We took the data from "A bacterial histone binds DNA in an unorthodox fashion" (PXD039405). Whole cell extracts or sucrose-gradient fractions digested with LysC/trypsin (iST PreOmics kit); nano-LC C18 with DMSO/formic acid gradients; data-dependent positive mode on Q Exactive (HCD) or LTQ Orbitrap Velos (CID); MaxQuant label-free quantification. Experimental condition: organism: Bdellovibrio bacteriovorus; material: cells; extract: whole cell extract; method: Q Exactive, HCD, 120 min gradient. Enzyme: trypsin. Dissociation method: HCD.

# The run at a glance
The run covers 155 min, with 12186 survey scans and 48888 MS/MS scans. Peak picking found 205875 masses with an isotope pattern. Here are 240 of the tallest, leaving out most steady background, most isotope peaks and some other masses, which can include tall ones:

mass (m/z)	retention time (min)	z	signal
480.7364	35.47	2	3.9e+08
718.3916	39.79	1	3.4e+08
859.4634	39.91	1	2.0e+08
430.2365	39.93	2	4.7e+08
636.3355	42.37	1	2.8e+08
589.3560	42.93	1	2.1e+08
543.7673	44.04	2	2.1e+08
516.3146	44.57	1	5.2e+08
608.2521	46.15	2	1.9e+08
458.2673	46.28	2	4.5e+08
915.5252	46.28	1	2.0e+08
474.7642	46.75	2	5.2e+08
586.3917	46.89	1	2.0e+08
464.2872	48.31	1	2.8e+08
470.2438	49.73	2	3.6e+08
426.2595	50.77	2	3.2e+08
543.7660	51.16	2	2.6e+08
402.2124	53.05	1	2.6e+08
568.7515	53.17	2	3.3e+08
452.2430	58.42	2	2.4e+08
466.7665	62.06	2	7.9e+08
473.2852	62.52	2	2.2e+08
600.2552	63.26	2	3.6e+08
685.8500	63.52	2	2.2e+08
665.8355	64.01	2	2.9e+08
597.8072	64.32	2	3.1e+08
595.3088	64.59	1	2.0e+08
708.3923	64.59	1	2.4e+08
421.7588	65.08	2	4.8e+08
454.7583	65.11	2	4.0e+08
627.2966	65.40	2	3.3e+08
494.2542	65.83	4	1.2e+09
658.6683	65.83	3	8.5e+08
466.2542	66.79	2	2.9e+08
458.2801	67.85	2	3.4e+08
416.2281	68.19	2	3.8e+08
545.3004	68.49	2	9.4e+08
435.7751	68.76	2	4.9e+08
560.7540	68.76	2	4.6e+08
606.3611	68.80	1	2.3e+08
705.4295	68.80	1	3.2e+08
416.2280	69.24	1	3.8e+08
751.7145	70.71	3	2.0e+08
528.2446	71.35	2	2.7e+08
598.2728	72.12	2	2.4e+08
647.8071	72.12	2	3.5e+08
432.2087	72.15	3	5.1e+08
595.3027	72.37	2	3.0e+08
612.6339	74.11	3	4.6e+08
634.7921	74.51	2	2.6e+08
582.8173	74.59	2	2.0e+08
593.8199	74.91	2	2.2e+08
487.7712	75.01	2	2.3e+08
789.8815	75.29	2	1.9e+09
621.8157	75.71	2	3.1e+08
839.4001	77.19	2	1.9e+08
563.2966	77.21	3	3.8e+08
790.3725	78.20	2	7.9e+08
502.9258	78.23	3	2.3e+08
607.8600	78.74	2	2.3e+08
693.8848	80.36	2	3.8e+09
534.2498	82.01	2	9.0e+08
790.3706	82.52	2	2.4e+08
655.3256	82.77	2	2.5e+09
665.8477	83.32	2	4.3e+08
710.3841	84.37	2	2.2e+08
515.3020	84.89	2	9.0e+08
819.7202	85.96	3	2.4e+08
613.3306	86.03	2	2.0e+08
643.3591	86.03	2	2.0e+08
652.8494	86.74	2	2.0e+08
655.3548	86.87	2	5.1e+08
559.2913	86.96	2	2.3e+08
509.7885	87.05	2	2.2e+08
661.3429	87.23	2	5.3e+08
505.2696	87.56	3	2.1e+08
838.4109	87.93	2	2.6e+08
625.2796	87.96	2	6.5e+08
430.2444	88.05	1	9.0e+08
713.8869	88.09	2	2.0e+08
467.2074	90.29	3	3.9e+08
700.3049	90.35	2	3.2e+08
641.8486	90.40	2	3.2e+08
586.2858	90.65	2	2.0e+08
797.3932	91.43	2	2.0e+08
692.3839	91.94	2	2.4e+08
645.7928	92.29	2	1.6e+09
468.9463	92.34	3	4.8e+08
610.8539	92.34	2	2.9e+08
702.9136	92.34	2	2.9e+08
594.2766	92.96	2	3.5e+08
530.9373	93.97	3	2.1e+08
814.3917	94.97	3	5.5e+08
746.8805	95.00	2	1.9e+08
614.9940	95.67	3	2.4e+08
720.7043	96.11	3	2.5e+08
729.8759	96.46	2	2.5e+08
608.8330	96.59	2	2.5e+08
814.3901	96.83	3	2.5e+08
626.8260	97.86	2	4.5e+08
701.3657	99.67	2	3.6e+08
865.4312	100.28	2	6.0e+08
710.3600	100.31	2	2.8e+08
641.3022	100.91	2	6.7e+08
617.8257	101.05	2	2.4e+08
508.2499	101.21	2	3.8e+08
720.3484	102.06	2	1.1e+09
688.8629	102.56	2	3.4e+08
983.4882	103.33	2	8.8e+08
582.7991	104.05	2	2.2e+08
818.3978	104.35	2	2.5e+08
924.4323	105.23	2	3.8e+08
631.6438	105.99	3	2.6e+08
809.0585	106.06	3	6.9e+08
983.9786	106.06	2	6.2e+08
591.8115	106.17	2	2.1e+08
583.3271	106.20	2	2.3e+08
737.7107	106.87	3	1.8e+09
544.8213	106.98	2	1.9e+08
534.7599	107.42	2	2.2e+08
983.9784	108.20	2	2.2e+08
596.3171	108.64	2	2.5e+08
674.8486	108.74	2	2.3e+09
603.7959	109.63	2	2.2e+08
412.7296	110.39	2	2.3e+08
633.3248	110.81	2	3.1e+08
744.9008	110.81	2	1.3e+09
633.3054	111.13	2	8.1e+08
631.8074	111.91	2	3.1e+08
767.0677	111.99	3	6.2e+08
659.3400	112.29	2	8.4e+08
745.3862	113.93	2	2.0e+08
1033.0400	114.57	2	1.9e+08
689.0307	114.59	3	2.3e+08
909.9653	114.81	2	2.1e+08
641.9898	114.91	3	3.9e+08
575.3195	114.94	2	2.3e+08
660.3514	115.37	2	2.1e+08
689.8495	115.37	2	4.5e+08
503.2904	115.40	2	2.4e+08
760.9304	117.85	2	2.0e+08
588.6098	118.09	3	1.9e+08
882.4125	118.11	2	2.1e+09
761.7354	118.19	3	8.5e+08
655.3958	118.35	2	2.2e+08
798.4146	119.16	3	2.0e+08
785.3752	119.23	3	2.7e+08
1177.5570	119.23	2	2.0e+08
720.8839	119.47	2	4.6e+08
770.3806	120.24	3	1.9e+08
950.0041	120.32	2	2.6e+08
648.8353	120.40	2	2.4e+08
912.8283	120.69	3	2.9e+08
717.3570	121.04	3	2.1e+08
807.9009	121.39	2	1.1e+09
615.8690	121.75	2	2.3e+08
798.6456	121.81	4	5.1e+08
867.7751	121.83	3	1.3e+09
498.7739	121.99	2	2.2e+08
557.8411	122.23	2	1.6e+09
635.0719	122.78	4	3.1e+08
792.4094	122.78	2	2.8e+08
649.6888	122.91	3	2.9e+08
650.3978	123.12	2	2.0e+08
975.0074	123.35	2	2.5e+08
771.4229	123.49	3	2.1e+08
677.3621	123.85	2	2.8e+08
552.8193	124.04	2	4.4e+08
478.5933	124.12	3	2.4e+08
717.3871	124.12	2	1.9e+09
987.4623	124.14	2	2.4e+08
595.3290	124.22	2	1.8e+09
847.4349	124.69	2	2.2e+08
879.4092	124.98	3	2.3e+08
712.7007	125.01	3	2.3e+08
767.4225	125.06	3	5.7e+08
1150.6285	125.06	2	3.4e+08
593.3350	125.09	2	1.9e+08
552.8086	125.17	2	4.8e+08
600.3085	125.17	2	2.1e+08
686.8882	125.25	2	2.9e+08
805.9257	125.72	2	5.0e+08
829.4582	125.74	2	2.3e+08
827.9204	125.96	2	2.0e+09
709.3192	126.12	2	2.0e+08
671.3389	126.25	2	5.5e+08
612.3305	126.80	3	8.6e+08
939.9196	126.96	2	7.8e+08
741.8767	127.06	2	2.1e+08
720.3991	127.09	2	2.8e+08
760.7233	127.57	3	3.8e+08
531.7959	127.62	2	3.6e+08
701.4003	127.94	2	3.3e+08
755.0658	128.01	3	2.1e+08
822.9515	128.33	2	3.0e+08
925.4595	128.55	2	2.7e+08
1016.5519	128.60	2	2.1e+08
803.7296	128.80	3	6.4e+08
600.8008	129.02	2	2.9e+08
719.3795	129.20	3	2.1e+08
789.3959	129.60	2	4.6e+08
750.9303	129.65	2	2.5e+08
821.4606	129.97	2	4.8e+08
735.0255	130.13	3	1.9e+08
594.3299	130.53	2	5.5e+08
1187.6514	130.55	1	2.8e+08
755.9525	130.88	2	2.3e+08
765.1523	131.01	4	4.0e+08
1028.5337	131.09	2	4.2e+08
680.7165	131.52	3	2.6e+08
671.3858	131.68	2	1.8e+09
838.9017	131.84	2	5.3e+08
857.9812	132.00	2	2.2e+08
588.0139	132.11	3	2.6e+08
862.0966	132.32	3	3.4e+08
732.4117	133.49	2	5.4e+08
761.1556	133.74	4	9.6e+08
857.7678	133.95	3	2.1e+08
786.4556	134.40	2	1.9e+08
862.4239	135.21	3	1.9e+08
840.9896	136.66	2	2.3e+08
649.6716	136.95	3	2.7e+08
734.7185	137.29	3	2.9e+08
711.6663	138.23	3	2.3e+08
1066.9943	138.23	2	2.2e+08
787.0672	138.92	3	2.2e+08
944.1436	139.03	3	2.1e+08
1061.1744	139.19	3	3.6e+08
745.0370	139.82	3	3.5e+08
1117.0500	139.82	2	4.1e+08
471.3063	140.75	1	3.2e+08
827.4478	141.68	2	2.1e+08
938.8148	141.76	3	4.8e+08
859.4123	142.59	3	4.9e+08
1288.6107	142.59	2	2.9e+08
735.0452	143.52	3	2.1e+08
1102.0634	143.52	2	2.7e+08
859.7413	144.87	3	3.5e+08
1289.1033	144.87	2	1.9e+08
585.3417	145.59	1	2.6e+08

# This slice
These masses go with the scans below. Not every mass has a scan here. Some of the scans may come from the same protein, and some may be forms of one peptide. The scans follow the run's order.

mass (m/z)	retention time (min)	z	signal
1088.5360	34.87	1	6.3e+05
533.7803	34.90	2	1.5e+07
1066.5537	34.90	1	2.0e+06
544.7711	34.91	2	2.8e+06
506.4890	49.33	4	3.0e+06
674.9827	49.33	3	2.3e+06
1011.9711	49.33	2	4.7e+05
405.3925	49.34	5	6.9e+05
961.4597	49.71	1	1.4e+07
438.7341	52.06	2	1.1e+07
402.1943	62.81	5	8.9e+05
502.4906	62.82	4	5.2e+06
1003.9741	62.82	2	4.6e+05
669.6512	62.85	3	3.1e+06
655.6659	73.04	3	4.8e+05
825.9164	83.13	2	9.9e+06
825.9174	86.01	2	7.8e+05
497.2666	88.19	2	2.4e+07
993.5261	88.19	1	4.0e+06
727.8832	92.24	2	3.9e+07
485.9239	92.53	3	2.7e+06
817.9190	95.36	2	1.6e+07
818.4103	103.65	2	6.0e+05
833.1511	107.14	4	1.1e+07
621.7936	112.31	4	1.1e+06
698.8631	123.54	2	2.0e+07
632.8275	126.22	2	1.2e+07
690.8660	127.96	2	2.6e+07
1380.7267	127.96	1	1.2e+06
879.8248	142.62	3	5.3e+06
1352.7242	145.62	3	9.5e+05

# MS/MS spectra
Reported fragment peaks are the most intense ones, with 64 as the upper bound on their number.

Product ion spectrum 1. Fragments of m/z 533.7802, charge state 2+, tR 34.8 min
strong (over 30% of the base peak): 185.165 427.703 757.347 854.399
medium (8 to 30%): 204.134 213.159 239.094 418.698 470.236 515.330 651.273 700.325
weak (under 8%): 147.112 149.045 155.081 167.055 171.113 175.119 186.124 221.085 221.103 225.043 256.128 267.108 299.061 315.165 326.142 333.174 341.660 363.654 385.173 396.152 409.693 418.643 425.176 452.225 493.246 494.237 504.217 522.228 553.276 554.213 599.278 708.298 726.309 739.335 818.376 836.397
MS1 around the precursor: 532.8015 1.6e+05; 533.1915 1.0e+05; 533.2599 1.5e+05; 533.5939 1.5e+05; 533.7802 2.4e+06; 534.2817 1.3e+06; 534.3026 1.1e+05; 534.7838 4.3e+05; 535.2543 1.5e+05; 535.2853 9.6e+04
Call: LVPGTEHEGK
Certainty: firm, 99%
Alternative assignments: none close
From: Superoxide dismutase (B9G79_07175, A0A1Z3N7C8)
Matched peaks: 147.11 -> y1; 155.08 -> internal PG; 185.17 -> a2; 186.12 -> y2-H2O; 204.13 -> y2; 213.16 -> b2; 256.13 -> internal PGT; 267.11 -> internal EH; 315.17 -> y3-H2O; 333.17 -> y3; 341.66 -> y6-H2O^2; 385.17 -> internal PGTE; 396.15 -> internal EHE; 418.70 -> y8-H2O^2; 425.18 -> internal GTEH; 427.70 -> y8^2; 452.23 -> y4-H2O; 470.24 -> y4; 522.23 -> internal PGTEH; 599.28 -> y5; 651.27 -> internal PGTEHE; 700.33 -> y6; 739.34 -> y7-H2O; 757.35 -> y7; 836.40 -> y8-H2O; 854.40 -> y8

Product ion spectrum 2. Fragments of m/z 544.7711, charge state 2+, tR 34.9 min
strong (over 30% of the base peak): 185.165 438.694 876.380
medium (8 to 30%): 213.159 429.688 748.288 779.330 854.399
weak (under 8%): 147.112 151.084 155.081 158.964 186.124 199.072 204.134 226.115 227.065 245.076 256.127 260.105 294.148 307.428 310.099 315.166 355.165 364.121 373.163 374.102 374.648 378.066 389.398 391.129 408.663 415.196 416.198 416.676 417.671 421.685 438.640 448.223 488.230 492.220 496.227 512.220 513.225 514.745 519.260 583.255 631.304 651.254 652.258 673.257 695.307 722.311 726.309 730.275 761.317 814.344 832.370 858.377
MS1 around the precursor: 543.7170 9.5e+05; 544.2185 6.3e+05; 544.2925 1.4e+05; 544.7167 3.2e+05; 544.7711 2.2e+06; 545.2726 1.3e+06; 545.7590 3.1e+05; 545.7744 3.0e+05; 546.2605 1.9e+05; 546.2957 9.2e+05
Relative to scan 1, the neutral mass is about 21.98 Da heavier. Shared peaks include that scan's b2, y1 and y2. Moved by the same mass: scan 1's y3 to 355.17, y4 to 492.22, y6 to 722.31, y7 to 779.33, y8 to 876.38.
Call: LVPGTEHEGK + a sodium ion in place of a proton (+21.982 Da) (site open)
Certainty: good, 90%
Alternative assignments: none close
From: Superoxide dismutase (B9G79_07175, A0A1Z3N7C8)
Matched peaks: 147.11 -> y1; 155.08 -> internal PG; 185.17 -> a2; 186.12 -> y2-H2O; 204.13 -> y2; 213.16 -> b2; 256.13 -> internal PGT; 355.17 -> y3; 429.69 -> y8-H2O^2; 438.69 -> y8^2; 488.23 -> y9^2; 492.22 -> y4; 673.26 -> internal PGTEHE(+21.98); 722.31 -> y6; 761.32 -> y7-H2O; 779.33 -> y7; 858.38 -> y8-H2O; 876.38 -> y8

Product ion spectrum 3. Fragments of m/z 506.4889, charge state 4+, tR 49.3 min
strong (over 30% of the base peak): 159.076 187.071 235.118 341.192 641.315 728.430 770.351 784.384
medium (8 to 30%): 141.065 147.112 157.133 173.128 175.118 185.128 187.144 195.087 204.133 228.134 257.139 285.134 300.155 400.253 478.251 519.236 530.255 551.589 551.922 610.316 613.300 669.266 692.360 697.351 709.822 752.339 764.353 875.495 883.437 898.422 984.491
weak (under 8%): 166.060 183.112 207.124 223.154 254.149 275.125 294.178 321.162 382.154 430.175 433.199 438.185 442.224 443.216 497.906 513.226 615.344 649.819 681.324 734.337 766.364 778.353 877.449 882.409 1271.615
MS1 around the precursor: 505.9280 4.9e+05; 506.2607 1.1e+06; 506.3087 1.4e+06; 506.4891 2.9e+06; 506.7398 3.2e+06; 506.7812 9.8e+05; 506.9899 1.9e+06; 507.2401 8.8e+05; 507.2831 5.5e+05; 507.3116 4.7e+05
Call: DALAPHM(+15.99)SAETLEYHHGK
Certainty: firm, 99%
Alternative assignments: none close
From: Superoxide dismutase (B9G79_07175, A0A1Z3N7C8)
Matched peaks: 147.11 -> y1; 157.13 -> internal AL-CO; 159.08 -> a2; 185.13 -> internal AL; 187.07 -> b2; 195.09 -> internal HG; 204.13 -> y2; 207.12 -> internal PH-CO; 235.12 -> internal PH; 275.13 -> internal HH; 300.16 -> b3; 321.16 -> y5^2; 341.19 -> y3; 382.15 -> internal PHM(+15.99); 430.18 -> internal EYH; 438.19 -> internal YHH; 442.22 -> y7^2; 478.25 -> y4; 519.24 -> y13^3; 551.59 -> y14^3; 551.92 -> y14^3 M+1; 641.32 -> y5; 669.27 -> internal PHM(+15.99)SAE; 709.82 -> y12^2; 734.34 -> b7-H2O; 752.34 -> b7; 770.35 -> y6; 778.35 -> y13^2; 883.44 -> y7; 984.49 -> y8; 1271.62 -> y11

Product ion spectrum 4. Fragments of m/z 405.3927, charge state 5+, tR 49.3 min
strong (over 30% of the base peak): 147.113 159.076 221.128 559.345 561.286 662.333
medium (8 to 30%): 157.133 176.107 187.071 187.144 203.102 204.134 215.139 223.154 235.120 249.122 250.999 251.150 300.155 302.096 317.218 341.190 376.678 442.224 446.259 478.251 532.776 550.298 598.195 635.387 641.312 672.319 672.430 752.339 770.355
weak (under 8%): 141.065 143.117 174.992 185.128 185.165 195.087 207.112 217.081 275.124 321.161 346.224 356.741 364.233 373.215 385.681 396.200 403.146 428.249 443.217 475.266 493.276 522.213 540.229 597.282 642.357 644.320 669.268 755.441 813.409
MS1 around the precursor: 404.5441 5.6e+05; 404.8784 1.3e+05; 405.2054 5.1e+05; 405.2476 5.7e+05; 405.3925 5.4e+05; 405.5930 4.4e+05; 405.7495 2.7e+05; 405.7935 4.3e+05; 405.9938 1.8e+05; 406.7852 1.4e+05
The same neutral mass as scan 3, at another charge and at about the same time. Shared peaks include that scan's y1, y2, y3, y4, y5, y5^2, y6 and y7^2.
Call: DALAPHM(+15.99)SAETLEYHHGK
Certainty: firm, 99%
Alternative assignments: none close
From: Superoxide dismutase (B9G79_07175, A0A1Z3N7C8)
Matched peaks: 147.11 -> y1; 159.08 -> a2; 187.07 -> b2; 204.13 -> y2; 300.16 -> b3; 321.16 -> y5^2; 341.19 -> y3; 385.68 -> y6^2; 442.22 -> y7^2; 478.25 -> y4; 641.31 -> y5; 669.27 -> internal PHM(+15.99)SAE; 752.34 -> b7; 770.36 -> y6
Probably co-isolated: HLIEGIK/2 at m/z 405.25, with 251.15 -> b2; 317.22 -> y3; 364.23 -> b3; 446.26 -> y4; 493.28 -> b4; 550.30 -> b5; 559.35 -> y5; 672.43 -> y6

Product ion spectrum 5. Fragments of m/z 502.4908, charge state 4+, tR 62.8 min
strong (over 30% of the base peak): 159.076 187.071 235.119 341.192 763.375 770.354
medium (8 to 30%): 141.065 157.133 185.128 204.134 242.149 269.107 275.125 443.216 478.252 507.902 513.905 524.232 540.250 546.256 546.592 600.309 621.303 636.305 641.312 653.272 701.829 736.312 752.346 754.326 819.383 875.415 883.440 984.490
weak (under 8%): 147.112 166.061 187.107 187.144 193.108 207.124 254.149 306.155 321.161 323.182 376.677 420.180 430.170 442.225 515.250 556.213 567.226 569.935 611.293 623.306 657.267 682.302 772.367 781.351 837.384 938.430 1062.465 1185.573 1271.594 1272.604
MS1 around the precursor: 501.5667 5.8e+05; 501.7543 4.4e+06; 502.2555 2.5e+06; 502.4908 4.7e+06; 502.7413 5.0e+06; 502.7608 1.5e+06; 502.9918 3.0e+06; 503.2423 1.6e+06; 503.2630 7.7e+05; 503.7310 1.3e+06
Compared with scan 3, this peptide measures about 15.99 Da lighter. Recurring here: that scan's y4, y5, y5^2, y6, y7, y7^2, y8 and y11. Shifted by that mass, divided by the ion's charge: that scan's y12^2 to 701.83, y13^3 to 513.91, y14^3 to 546.26.
Call: DALAPHMSAETLEYHHGK
Certainty: firm, 99%
Alternative assignments: none close
From: Superoxide dismutase (B9G79_07175, A0A1Z3N7C8)
Matched peaks: 147.11 -> y1; 157.13 -> internal AL-CO; 159.08 -> a2; 185.13 -> internal AL; 187.07 -> b2; 187.11 -> y2-NH3; 204.13 -> y2; 207.12 -> internal PH-CO; 235.12 -> internal PH; 269.11 -> internal HM; 275.13 -> internal HH; 306.16 -> internal APH; 321.16 -> y5^2; 323.18 -> y3-H2O; 341.19 -> y3; 376.68 -> y6-H2O^2; 430.17 -> internal EYH; 442.23 -> y7^2; 478.25 -> y4; 513.91 -> y13^3; 546.26 -> y14^3; 546.59 -> y14^3 M+1; 567.23 -> internal EYHH; 569.94 -> y15^3; 636.31 -> y11^2; 641.31 -> y5; 653.27 -> internal PHMSAE; 701.83 -> y12^2; 752.35 -> y6-H2O; 770.35 -> y6; 883.44 -> y7; 984.49 -> y8; 1271.59 -> y11; 1272.60 -> y11 M+1

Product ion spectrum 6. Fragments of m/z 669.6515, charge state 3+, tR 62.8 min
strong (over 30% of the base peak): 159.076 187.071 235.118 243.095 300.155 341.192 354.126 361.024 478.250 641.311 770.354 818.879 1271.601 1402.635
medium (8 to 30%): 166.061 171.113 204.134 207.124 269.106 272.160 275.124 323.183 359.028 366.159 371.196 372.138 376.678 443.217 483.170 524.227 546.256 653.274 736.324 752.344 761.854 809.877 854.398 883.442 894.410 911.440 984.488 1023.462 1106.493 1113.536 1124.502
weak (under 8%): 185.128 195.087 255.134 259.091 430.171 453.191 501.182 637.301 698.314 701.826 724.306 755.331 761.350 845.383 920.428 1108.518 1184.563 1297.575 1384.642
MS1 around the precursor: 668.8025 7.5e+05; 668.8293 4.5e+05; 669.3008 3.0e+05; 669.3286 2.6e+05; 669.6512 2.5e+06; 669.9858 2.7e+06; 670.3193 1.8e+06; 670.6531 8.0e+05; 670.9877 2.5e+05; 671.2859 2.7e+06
Same neutral mass as scan 5, at another charge and at about the same time. Shared peaks include scan 5's y3, y4, y5, y6, y7, y8, y11 and y12^2.
Call: DALAPHMSAETLEYHHGK
Certainty: firm, 99%
Alternative assignments: none close
From: Superoxide dismutase (B9G79_07175, A0A1Z3N7C8)
Matched peaks: 159.08 -> a2; 185.13 -> internal AL; 187.07 -> b2; 195.09 -> internal HG; 204.13 -> y2; 207.12 -> internal PH-CO; 235.12 -> internal PH; 269.11 -> internal HM; 272.16 -> a3; 275.12 -> internal HH; 300.16 -> b3; 323.18 -> y3-H2O; 341.19 -> y3; 366.16 -> internal PHM; 371.20 -> b4; 376.68 -> y6-H2O^2; 430.17 -> internal EYH; 453.19 -> internal PHMS; 478.25 -> y4; 524.23 -> internal PHMSA; 641.31 -> y5; 653.27 -> internal PHMSAE; 701.83 -> y12^2; 752.34 -> y6-H2O; 761.35 -> y13-H2O^2; 770.35 -> y6; 809.88 -> y14-H2O^2; 818.88 -> y14^2; 845.38 -> y15-H2O^2; 854.40 -> y15^2; 883.44 -> y7; 894.41 -> b9; 984.49 -> y8; 1023.46 -> b10; 1106.49 -> b11-H2O; 1113.54 -> y9; 1124.50 -> b11; 1184.56 -> y10; 1271.60 -> y11; 1384.64 -> y12-H2O; 1402.64 -> y12

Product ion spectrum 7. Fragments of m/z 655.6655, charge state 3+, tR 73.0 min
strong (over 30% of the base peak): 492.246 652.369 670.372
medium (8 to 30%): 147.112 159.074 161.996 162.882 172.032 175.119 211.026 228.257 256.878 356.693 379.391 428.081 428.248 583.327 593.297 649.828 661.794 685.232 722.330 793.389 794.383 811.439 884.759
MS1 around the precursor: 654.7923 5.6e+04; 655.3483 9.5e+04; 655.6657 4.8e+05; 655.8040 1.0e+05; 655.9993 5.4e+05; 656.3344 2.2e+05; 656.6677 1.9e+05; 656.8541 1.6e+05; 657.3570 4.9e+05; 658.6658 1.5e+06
Call: EGKLEILSTSNAETPM(+15.99)TK
Certainty: good, 90%
Alternative assignments: none close
From: Superoxide dismutase (B9G79_07175, A0A1Z3N7C8)
Matched peaks: 147.11 -> y1; 159.07 -> a2; 428.25 -> b4; 492.25 -> y4; 593.30 -> y5; 652.37 -> b6-H2O; 670.37 -> b6; 722.33 -> y6

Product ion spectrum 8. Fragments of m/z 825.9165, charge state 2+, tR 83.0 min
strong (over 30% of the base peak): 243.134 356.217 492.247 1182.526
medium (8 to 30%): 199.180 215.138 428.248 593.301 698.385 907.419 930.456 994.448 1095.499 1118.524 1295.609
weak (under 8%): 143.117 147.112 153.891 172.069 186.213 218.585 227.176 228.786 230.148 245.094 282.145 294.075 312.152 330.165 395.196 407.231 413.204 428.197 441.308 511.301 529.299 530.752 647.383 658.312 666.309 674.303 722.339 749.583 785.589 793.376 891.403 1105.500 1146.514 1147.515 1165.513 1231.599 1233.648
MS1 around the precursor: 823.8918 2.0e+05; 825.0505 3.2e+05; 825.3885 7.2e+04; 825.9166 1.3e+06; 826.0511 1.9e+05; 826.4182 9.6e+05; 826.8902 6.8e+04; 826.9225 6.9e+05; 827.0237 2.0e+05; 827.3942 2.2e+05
Relative to scan 7, the neutral mass is about 314.16 Da lighter. The peaks in common include scan 7's y1, y4, y5 and y6. Shifted by that mass: that scan's b6 to 356.22 (b3 here).
Call: LEILSTSNAETPM(+15.99)TK
Certainty: firm, 99%
Alternative assignments: none close
From: Superoxide dismutase (B9G79_07175, A0A1Z3N7C8)
Matched peaks: 147.11 -> y1; 199.18 -> internal IL-CO; 215.14 -> a2; 227.18 -> internal IL; 230.15 -> y2-H2O; 243.13 -> b2; 245.09 -> internal PM(+15.99); 356.22 -> b3; 395.20 -> y3; 428.25 -> y4-CH4SO; 492.25 -> y4; 529.30 -> y5-CH4SO; 593.30 -> y5; 722.34 -> y6; 793.38 -> y7; 907.42 -> y8; 930.46 -> y9-CH4SO; 994.45 -> y9; 1095.50 -> y10; 1118.52 -> y11-CH4SO; 1165.51 -> y11-NH3; 1182.53 -> y11; 1295.61 -> y12

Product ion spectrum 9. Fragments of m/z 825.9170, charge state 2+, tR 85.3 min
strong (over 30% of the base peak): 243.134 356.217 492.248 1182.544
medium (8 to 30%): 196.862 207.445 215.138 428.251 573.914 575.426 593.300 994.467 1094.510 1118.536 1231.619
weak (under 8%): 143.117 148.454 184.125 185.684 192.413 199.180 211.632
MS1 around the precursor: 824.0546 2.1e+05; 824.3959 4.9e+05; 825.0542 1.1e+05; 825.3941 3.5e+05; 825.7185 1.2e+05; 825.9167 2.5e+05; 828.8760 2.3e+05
The same precursor as scan 8, but 2 min later. Shared peaks include that scan's b2, b3, y4, y5, y9 and y11.
Call: LEILSTSNAETPM(+15.99)TK
Certainty: good, 90%
Alternative assignments: none close
From: Superoxide dismutase (B9G79_07175, A0A1Z3N7C8)
Matched peaks: 215.14 -> a2; 243.13 -> b2; 356.22 -> b3; 428.25 -> y4-CH4SO; 492.25 -> y4; 593.30 -> y5; 994.47 -> y9; 1118.54 -> y11-CH4SO; 1182.54 -> y11; 1231.62 -> y12-CH4SO

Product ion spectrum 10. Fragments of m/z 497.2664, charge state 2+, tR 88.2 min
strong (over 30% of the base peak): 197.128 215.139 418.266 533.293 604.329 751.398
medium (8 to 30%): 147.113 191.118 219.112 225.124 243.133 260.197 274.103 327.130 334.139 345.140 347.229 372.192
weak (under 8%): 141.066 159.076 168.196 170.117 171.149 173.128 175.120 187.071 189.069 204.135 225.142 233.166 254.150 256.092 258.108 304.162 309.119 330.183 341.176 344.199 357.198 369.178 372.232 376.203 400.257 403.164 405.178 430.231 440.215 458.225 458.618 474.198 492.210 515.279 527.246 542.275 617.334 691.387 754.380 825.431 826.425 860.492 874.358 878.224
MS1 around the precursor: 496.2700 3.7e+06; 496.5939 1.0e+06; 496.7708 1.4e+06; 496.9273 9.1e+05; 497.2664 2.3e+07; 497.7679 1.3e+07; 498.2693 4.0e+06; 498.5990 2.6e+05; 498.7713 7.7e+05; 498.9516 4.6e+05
Call: ELFADASIK
Certainty: firm, 99%
Alternative assignments: none close
From: Superoxide dismutase (B9G79_07175, A0A1Z3N7C8)
Matched peaks: 141.07 -> internal AS-H2O; 147.11 -> y1; 159.08 -> internal AS; 187.07 -> internal AD; 191.12 -> internal FA-CO; 215.14 -> a2; 219.11 -> internal FA; 225.12 -> b2-H2O; 243.13 -> b2; 256.09 -> internal DAS-H2O; 258.11 -> internal ADA; 260.20 -> y2; 274.10 -> internal DAS; 334.14 -> internal FAD; 345.14 -> internal ADAS; 347.23 -> y3; 372.19 -> b3-H2O; 376.20 -> y7^2; 400.26 -> y4-H2O; 405.18 -> internal FADA; 418.27 -> y4; 515.28 -> y5-H2O; 533.29 -> y5; 604.33 -> y6; 751.40 -> y7

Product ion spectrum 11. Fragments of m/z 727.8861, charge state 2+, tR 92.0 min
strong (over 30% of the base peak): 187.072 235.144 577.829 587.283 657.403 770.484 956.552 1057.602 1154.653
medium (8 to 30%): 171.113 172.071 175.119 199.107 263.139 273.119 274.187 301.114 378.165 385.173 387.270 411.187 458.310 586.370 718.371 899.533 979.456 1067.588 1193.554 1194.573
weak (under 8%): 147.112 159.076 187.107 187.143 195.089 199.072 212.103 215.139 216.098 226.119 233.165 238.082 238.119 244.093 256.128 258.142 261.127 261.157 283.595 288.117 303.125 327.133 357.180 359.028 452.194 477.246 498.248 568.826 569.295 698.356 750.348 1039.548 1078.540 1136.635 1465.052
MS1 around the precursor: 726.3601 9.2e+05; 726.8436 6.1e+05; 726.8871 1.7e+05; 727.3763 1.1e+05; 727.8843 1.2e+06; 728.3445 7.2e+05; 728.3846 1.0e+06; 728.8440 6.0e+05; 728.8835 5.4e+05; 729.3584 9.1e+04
Call: GGGEPTGELAQALVR
Certainty: tentative, 50%
Alternative assignments: GGGEPTGELAQAIVR (tentative, 50%)
Leucine and isoleucine cannot be told apart here.
From: Superoxide dismutase (B9G79_07175, A0A1Z3N7C8)
Matched peaks (first sequence): 159.08 -> internal TG; 171.11 -> internal PT-CO; 172.07 -> b3; 175.12 -> y1; 187.07 -> internal GE; 199.11 -> internal PT; 238.12 -> internal PTG-H2O; 244.09 -> internal GGE; 256.13 -> internal PTG; 273.12 -> a4; 274.19 -> y2; 288.12 -> internal TGE; 301.11 -> b4; 385.17 -> internal GEPT; 387.27 -> y3; 458.31 -> y4; 568.83 -> y11-H2O^2; 569.30 -> internal PTGELA; 577.83 -> y11^2; 586.37 -> y5; 657.40 -> y6; 770.48 -> y7; 899.53 -> y8; 956.55 -> y9; 979.46 -> b11-H2O; 1057.60 -> y10; 1136.64 -> y11-H2O; 1154.65 -> y11

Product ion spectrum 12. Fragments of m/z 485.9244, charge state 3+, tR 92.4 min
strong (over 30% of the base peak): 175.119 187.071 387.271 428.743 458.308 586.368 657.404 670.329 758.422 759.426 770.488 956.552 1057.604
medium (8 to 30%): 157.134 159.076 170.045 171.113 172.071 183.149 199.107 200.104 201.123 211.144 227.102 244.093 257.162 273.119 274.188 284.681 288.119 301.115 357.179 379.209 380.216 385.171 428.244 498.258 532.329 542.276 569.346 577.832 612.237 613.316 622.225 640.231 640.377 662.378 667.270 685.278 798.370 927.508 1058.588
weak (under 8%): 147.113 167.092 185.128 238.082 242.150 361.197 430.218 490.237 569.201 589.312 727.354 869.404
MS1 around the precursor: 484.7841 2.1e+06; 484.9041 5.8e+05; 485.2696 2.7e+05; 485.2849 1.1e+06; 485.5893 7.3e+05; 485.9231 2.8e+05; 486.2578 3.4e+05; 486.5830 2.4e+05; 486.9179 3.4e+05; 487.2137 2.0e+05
Call: GGGEPTGELAQALVR at M+1
Certainty: tentative, 50%
Alternative assignments: GGGEPTGELAQAIVR at M+1 (tentative, 50%)
Leucine and isoleucine cannot be told apart here.
From: Superoxide dismutase (B9G79_07175, A0A1Z3N7C8)
Matched peaks (first sequence): 157.13 -> internal LA-CO; 159.08 -> internal TG; 171.11 -> internal PT-CO; 172.07 -> b3; 175.12 -> y1; 185.13 -> internal LA; 187.07 -> internal GE; 199.11 -> internal PT; 200.10 -> internal AQ; 227.10 -> internal EP; 244.09 -> internal GGE; 257.16 -> y2-NH3; 273.12 -> a4; 274.19 -> y2; 288.12 -> internal TGE; 301.12 -> b4; 385.17 -> internal GEPT; 387.27 -> y3; 458.31 -> y4; 498.26 -> internal PTGEL; 569.35 -> y5-NH3; 577.83 -> y11^2; 586.37 -> y5; 640.38 -> y6-NH3; 657.40 -> y6; 667.27 -> b8-H2O; 685.28 -> b8; 770.49 -> y7; 798.37 -> b9; 869.40 -> b10; 956.55 -> y9; 1057.60 -> y10

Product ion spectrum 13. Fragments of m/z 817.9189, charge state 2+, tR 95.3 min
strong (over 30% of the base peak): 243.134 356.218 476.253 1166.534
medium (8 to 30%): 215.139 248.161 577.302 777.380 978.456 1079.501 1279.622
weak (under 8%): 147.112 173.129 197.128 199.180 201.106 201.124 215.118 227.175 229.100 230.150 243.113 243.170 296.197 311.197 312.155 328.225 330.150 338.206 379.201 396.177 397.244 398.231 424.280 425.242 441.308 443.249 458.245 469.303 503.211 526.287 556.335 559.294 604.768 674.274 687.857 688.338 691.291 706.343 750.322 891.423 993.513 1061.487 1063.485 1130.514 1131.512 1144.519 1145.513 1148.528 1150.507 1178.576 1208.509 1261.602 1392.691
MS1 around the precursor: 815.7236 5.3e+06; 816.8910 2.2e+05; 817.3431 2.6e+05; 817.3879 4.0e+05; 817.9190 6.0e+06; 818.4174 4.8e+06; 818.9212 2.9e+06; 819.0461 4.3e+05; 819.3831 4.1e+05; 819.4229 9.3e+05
Relative to scan 8, this peptide measures about 16.00 Da lighter. Shared peaks include scan 8's b2, b3 and y1. Moved by the same mass: that scan's y3 to 379.20, y4 to 476.25, y5 to 577.30, y6 to 706.34, y7 to 777.38.
Call: LEILSTSNAETPMTK
Certainty: firm, 99%
Alternative assignments: none close
From: Superoxide dismutase (B9G79_07175, A0A1Z3N7C8)
Matched peaks: 147.11 -> y1; 173.13 -> internal LS-CO; 199.18 -> internal IL-CO; 201.11 -> internal PM-CO; 201.12 -> internal LS; 215.14 -> a2; 227.18 -> internal IL; 229.10 -> internal PM; 230.15 -> y2-H2O; 243.13 -> b2; 248.16 -> y2; 328.23 -> a3; 330.15 -> internal TPM; 338.21 -> b3-H2O; 356.22 -> b3; 379.20 -> y3; 441.31 -> a4; 443.25 -> internal EILS; 458.25 -> y4-H2O; 469.30 -> b4; 476.25 -> y4; 556.34 -> b5; 559.29 -> y5-H2O; 577.30 -> y5; 688.34 -> y6-H2O; 706.34 -> y6; 777.38 -> y7; 891.42 -> y8; 978.46 -> y9; 1061.49 -> y10-H2O; 1079.50 -> y10; 1148.53 -> y11-H2O; 1166.53 -> y11; 1261.60 -> y12-H2O; 1279.62 -> y12; 1392.69 -> y13

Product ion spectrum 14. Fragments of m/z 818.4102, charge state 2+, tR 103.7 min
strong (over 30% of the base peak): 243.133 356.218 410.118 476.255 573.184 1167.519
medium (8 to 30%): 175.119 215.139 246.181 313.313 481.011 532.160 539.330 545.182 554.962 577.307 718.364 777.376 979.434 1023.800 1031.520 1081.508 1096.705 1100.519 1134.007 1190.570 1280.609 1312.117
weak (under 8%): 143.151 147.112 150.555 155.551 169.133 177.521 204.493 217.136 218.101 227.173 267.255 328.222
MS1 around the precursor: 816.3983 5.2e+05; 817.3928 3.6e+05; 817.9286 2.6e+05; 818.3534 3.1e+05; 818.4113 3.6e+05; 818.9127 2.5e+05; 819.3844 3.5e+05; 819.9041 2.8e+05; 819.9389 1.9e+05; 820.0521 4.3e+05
Relative to scan 13, this peptide measures about 0.98 Da heavier. Shared peaks include that scan's b2, b3, y1, y4, y5 and y7. Shifted by that mass: that scan's y9 to 979.43, y11 to 1167.52, y12 to 1280.61.
Call: LEILSTSN(+0.98)AETPMTK
Certainty: firm, 98%
Alternative assignments: none close
From: Superoxide dismutase (B9G79_07175, A0A1Z3N7C8)
Matched peaks: 147.11 -> y1; 215.14 -> a2; 227.17 -> internal IL; 243.13 -> b2; 328.22 -> a3; 356.22 -> b3; 476.26 -> y4; 577.31 -> y5; 777.38 -> y7; 979.43 -> y9; 1167.52 -> y11; 1280.61 -> y12

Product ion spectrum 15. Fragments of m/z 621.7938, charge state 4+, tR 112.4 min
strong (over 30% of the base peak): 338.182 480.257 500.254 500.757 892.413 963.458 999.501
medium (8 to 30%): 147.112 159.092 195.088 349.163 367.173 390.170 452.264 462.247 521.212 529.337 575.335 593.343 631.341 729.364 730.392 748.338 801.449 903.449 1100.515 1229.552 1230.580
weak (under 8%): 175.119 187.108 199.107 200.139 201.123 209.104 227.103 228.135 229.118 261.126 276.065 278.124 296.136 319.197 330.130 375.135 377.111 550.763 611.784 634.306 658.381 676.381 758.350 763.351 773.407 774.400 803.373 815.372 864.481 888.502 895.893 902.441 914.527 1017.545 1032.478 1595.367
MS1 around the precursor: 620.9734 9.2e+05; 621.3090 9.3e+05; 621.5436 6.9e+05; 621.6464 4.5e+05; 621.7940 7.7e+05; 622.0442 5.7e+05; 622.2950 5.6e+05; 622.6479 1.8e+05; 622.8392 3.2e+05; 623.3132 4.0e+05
Call: GHTAILTC(+57.02)DVWEHAYYIDYR at M+1
Certainty: firm, 99%
Alternative assignments: none close
From: Superoxide dismutase (B9G79_07175, A0A1Z3N7C8)
Matched peaks: 159.09 -> imm W; 175.12 -> y1; 195.09 -> b2; 201.12 -> internal ID-CO; 209.10 -> internal HA; 229.12 -> internal ID; 276.07 -> internal C(+57.02)D; 278.12 -> b3-H2O; 296.14 -> b3; 338.18 -> y2; 349.16 -> b4-H2O; 367.17 -> b4; 375.14 -> internal C(+57.02)DV; 377.11 -> internal TC(+57.02)D; 452.26 -> a5; 462.25 -> b5-H2O; 480.26 -> b5; 550.76 -> y8^2; 575.34 -> b6-H2O; 593.34 -> b6; 676.38 -> b7-H2O; 729.36 -> y5; 815.37 -> y12^2; 892.41 -> y6; 963.46 -> y7; 1100.52 -> y8; 1229.55 -> y9

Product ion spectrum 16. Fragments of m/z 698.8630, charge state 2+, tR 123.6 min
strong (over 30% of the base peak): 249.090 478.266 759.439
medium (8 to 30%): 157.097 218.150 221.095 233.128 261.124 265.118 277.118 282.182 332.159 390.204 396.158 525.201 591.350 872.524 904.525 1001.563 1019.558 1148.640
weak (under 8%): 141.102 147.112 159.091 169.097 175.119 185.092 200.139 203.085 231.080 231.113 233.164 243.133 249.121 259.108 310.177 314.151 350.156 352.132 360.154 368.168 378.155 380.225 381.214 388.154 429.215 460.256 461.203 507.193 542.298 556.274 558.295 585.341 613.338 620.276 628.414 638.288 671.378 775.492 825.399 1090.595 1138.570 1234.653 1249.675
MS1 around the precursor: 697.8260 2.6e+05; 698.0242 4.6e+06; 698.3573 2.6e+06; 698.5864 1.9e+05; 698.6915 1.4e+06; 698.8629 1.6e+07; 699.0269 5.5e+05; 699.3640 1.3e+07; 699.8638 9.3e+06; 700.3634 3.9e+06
Call: M(+15.99)TFELPALPYAK
Certainty: firm, 99%
Alternative assignments: none close
From: Superoxide dismutase (B9G79_07175, A0A1Z3N7C8)
Matched peaks: 141.10 -> internal PA-CO; 147.11 -> y1; 169.10 -> internal PA; 185.09 -> b2-CH4SO; 200.14 -> y2-H2O; 218.15 -> y2; 221.10 -> a2; 231.08 -> b2-H2O; 231.11 -> internal TF-H2O; 233.13 -> internal PY-CO; 243.13 -> internal EL; 249.09 -> b2; 249.12 -> internal TF; 259.11 -> internal FE-H2O; 261.12 -> internal PY; 277.12 -> internal FE; 282.18 -> internal LPA; 332.16 -> b3-CH4SO; 380.23 -> y7^2; 381.21 -> y3; 390.20 -> internal FEL; 396.16 -> b3; 460.26 -> y4-H2O; 461.20 -> b4-CH4SO; 478.27 -> y4; 507.19 -> b4-H2O; 525.20 -> b4; 542.30 -> internal PALPY; 591.35 -> y5; 613.34 -> internal PALPYA; 620.28 -> b5-H2O; 638.29 -> b5; 759.44 -> y7; 872.52 -> y8; 1001.56 -> y9; 1148.64 -> y10; 1249.68 -> y11

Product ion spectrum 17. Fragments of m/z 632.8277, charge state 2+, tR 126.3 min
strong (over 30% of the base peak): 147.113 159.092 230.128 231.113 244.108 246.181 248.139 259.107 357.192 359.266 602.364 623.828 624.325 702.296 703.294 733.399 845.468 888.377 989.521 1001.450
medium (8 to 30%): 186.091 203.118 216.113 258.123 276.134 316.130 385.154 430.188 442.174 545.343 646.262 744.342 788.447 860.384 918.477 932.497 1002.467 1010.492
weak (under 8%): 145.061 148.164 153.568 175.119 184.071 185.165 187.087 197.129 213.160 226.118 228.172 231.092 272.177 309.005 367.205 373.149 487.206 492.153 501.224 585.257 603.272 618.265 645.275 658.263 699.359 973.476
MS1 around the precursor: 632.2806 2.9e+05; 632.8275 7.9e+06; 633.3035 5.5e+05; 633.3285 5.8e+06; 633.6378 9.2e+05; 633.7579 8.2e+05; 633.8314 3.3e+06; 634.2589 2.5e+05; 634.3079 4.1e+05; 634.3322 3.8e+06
Call: QFGSGWGWLVK
Certainty: firm, 99%
Alternative assignments: none close
From: Superoxide dismutase (B9G79_07175, A0A1Z3N7C8)
Matched peaks: 145.06 -> internal GS; 147.11 -> y1; 159.09 -> imm W; 185.17 -> internal LV-CO; 213.16 -> internal LV; 216.11 -> internal GW-CO; 228.17 -> y2-H2O; 244.11 -> internal GW; 246.18 -> y2; 248.14 -> a2; 258.12 -> b2-H2O; 259.11 -> b2-NH3; 276.13 -> b2; 316.13 -> b3-NH3; 357.19 -> internal GWL; 359.27 -> y3; 430.19 -> internal WGW; 487.21 -> internal GWGW; 545.34 -> y4; 602.36 -> y5; 623.83 -> parent-H2O^2; 624.33 -> parent-H2O^2 M+1; 645.28 -> b6-H2O; 646.26 -> b6-NH3; 702.30 -> b7-H2O; 788.45 -> y6; 845.47 -> y7; 888.38 -> b8-H2O; 932.50 -> y8; 989.52 -> y9

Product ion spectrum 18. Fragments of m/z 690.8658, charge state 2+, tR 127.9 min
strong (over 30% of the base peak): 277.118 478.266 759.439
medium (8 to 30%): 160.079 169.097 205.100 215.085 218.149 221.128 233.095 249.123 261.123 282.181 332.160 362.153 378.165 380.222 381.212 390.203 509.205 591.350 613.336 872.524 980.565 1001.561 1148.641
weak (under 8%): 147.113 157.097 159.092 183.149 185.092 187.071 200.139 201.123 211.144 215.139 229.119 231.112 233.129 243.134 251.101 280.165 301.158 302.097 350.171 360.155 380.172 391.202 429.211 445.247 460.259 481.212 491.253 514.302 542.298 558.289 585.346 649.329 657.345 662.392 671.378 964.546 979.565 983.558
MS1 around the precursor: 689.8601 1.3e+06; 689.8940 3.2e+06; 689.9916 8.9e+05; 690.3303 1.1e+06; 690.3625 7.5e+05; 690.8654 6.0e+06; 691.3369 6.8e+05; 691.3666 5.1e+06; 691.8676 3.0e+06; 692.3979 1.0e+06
Compared with scan 16, this peptide measures about 15.99 Da lighter. Recurring here: scan 16's y3, y4, y5, y7, y7^2, y8, y9 and y10. Shifted by that mass: scan 16's b2 to 233.10, b4 to 509.21.
Call: MTFELPALPYAK
Certainty: firm, 99%
Alternative assignments: none close
From: Superoxide dismutase (B9G79_07175, A0A1Z3N7C8)
Matched peaks: 147.11 -> y1; 169.10 -> internal PA; 183.15 -> internal LP-CO; 200.14 -> y2-H2O; 201.12 -> y2-NH3; 205.10 -> a2; 211.14 -> internal LP; 215.09 -> b2-H2O; 215.14 -> internal EL-CO; 218.15 -> y2; 221.13 -> internal TF-CO; 231.11 -> internal TF-H2O; 233.10 -> b2; 233.13 -> internal PY-CO; 243.13 -> internal EL; 249.12 -> internal TF; 261.12 -> internal PY; 277.12 -> internal FE; 282.18 -> internal LPA; 332.16 -> internal PYA; 360.16 -> internal TFE-H2O; 362.15 -> b3-H2O; 378.17 -> internal TFE; 380.22 -> y7^2; 381.21 -> y3; 390.20 -> internal FEL; 445.25 -> internal ALPY; 460.26 -> y4-H2O; 478.27 -> y4; 481.21 -> a4; 491.25 -> internal TFEL; 509.21 -> b4; 542.30 -> internal PALPY; 591.35 -> y5; 613.34 -> internal PALPYA; 662.39 -> y6; 759.44 -> y7; 872.52 -> y8; 983.56 -> y9-H2O; 1001.56 -> y9; 1148.64 -> y10

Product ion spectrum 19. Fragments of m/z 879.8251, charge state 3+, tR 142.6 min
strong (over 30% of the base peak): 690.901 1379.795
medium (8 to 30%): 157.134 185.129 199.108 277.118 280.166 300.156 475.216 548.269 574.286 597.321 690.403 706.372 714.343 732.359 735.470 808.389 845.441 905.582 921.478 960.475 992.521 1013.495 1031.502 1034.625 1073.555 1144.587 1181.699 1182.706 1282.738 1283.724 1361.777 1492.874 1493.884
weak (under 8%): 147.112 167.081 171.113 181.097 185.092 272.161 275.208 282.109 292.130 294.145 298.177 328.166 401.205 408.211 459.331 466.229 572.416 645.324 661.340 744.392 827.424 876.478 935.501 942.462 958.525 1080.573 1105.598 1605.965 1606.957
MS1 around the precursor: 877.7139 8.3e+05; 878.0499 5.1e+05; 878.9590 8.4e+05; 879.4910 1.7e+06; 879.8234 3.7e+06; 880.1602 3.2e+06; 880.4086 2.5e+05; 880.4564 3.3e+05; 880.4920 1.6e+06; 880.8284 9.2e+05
Call: no reliable match

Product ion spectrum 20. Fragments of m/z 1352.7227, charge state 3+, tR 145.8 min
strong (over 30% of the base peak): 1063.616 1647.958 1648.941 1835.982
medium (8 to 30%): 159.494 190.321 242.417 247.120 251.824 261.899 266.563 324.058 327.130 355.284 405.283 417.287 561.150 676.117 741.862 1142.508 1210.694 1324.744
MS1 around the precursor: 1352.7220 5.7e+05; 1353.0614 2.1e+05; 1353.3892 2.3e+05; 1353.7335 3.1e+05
Call: none found

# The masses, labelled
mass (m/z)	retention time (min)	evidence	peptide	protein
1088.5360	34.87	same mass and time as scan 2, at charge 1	LVPGTEHEGK and a sodium ion in place of a proton (+21.982 Da), position not fixed by the fragments	Superoxide dismutase (A0A1Z3N7C8)
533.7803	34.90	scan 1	LVPGTEHEGK	Superoxide dismutase (A0A1Z3N7C8)
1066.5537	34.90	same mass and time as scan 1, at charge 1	LVPGTEHEGK	Superoxide dismutase (A0A1Z3N7C8)
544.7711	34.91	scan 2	LVPGTEHEGK plus a sodium ion in place of a proton (+21.982 Da), site not determined	Superoxide dismutase (A0A1Z3N7C8)
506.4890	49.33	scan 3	DALAPHM(+15.99)SAETLEYHHGK	Superoxide dismutase (A0A1Z3N7C8)
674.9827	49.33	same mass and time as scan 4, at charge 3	DALAPHM(+15.99)SAETLEYHHGK	Superoxide dismutase (A0A1Z3N7C8)
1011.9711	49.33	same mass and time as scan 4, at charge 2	DALAPHM(+15.99)SAETLEYHHGK	Superoxide dismutase (A0A1Z3N7C8)
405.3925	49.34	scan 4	DALAPHM(+15.99)SAETLEYHHGK	Superoxide dismutase (A0A1Z3N7C8)
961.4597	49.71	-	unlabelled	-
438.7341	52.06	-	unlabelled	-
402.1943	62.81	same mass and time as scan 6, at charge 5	DALAPHMSAETLEYHHGK	Superoxide dismutase (A0A1Z3N7C8)
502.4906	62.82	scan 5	DALAPHMSAETLEYHHGK	Superoxide dismutase (A0A1Z3N7C8)
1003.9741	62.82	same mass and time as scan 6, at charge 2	DALAPHMSAETLEYHHGK	Superoxide dismutase (A0A1Z3N7C8)
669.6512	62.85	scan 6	DALAPHMSAETLEYHHGK	Superoxide dismutase (A0A1Z3N7C8)
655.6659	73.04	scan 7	EGKLEILSTSNAETPM(+15.99)TK	Superoxide dismutase (A0A1Z3N7C8)
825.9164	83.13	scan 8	LEILSTSNAETPM(+15.99)TK	Superoxide dismutase (A0A1Z3N7C8)
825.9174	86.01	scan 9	LEILSTSNAETPM(+15.99)TK	Superoxide dismutase (A0A1Z3N7C8)
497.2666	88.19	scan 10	ELFADASIK	Superoxide dismutase (A0A1Z3N7C8)
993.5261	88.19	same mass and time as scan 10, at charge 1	ELFADASIK	Superoxide dismutase (A0A1Z3N7C8)
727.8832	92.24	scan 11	GGGEPTGELAQALVR (I or L uncertain)	Superoxide dismutase (A0A1Z3N7C8)
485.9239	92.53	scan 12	GGGEPTGELAQALVR at M+1 (I or L uncertain)	Superoxide dismutase (A0A1Z3N7C8)
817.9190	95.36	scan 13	LEILSTSNAETPMTK	Superoxide dismutase (A0A1Z3N7C8)
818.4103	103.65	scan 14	LEILSTSN(+0.98)AETPMTK	Superoxide dismutase (A0A1Z3N7C8)
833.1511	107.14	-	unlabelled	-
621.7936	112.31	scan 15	GHTAILTC(+57.02)DVWEHAYYIDYR at M+1	Superoxide dismutase (A0A1Z3N7C8)
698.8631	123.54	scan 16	M(+15.99)TFELPALPYAK	Superoxide dismutase (A0A1Z3N7C8)
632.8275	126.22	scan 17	QFGSGWGWLVK	Superoxide dismutase (A0A1Z3N7C8)
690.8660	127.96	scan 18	MTFELPALPYAK	Superoxide dismutase (A0A1Z3N7C8)
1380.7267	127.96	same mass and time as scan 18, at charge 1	MTFELPALPYAK	Superoxide dismutase (A0A1Z3N7C8)
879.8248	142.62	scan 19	unlabelled	-
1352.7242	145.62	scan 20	unlabelled	-

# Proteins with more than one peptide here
- Scans 1, 2, 3, 4, 5, 6, 7, 8, 9, 10, 11, 12, 13, 14, 15, 16, 17 and 18: 9 peptides of Superoxide dismutase (B9G79_07175, A0A1Z3N7C8). These scans cover residues 1-30, 42-51, 85-99, 109-128 and 131-168 of its 193 residues.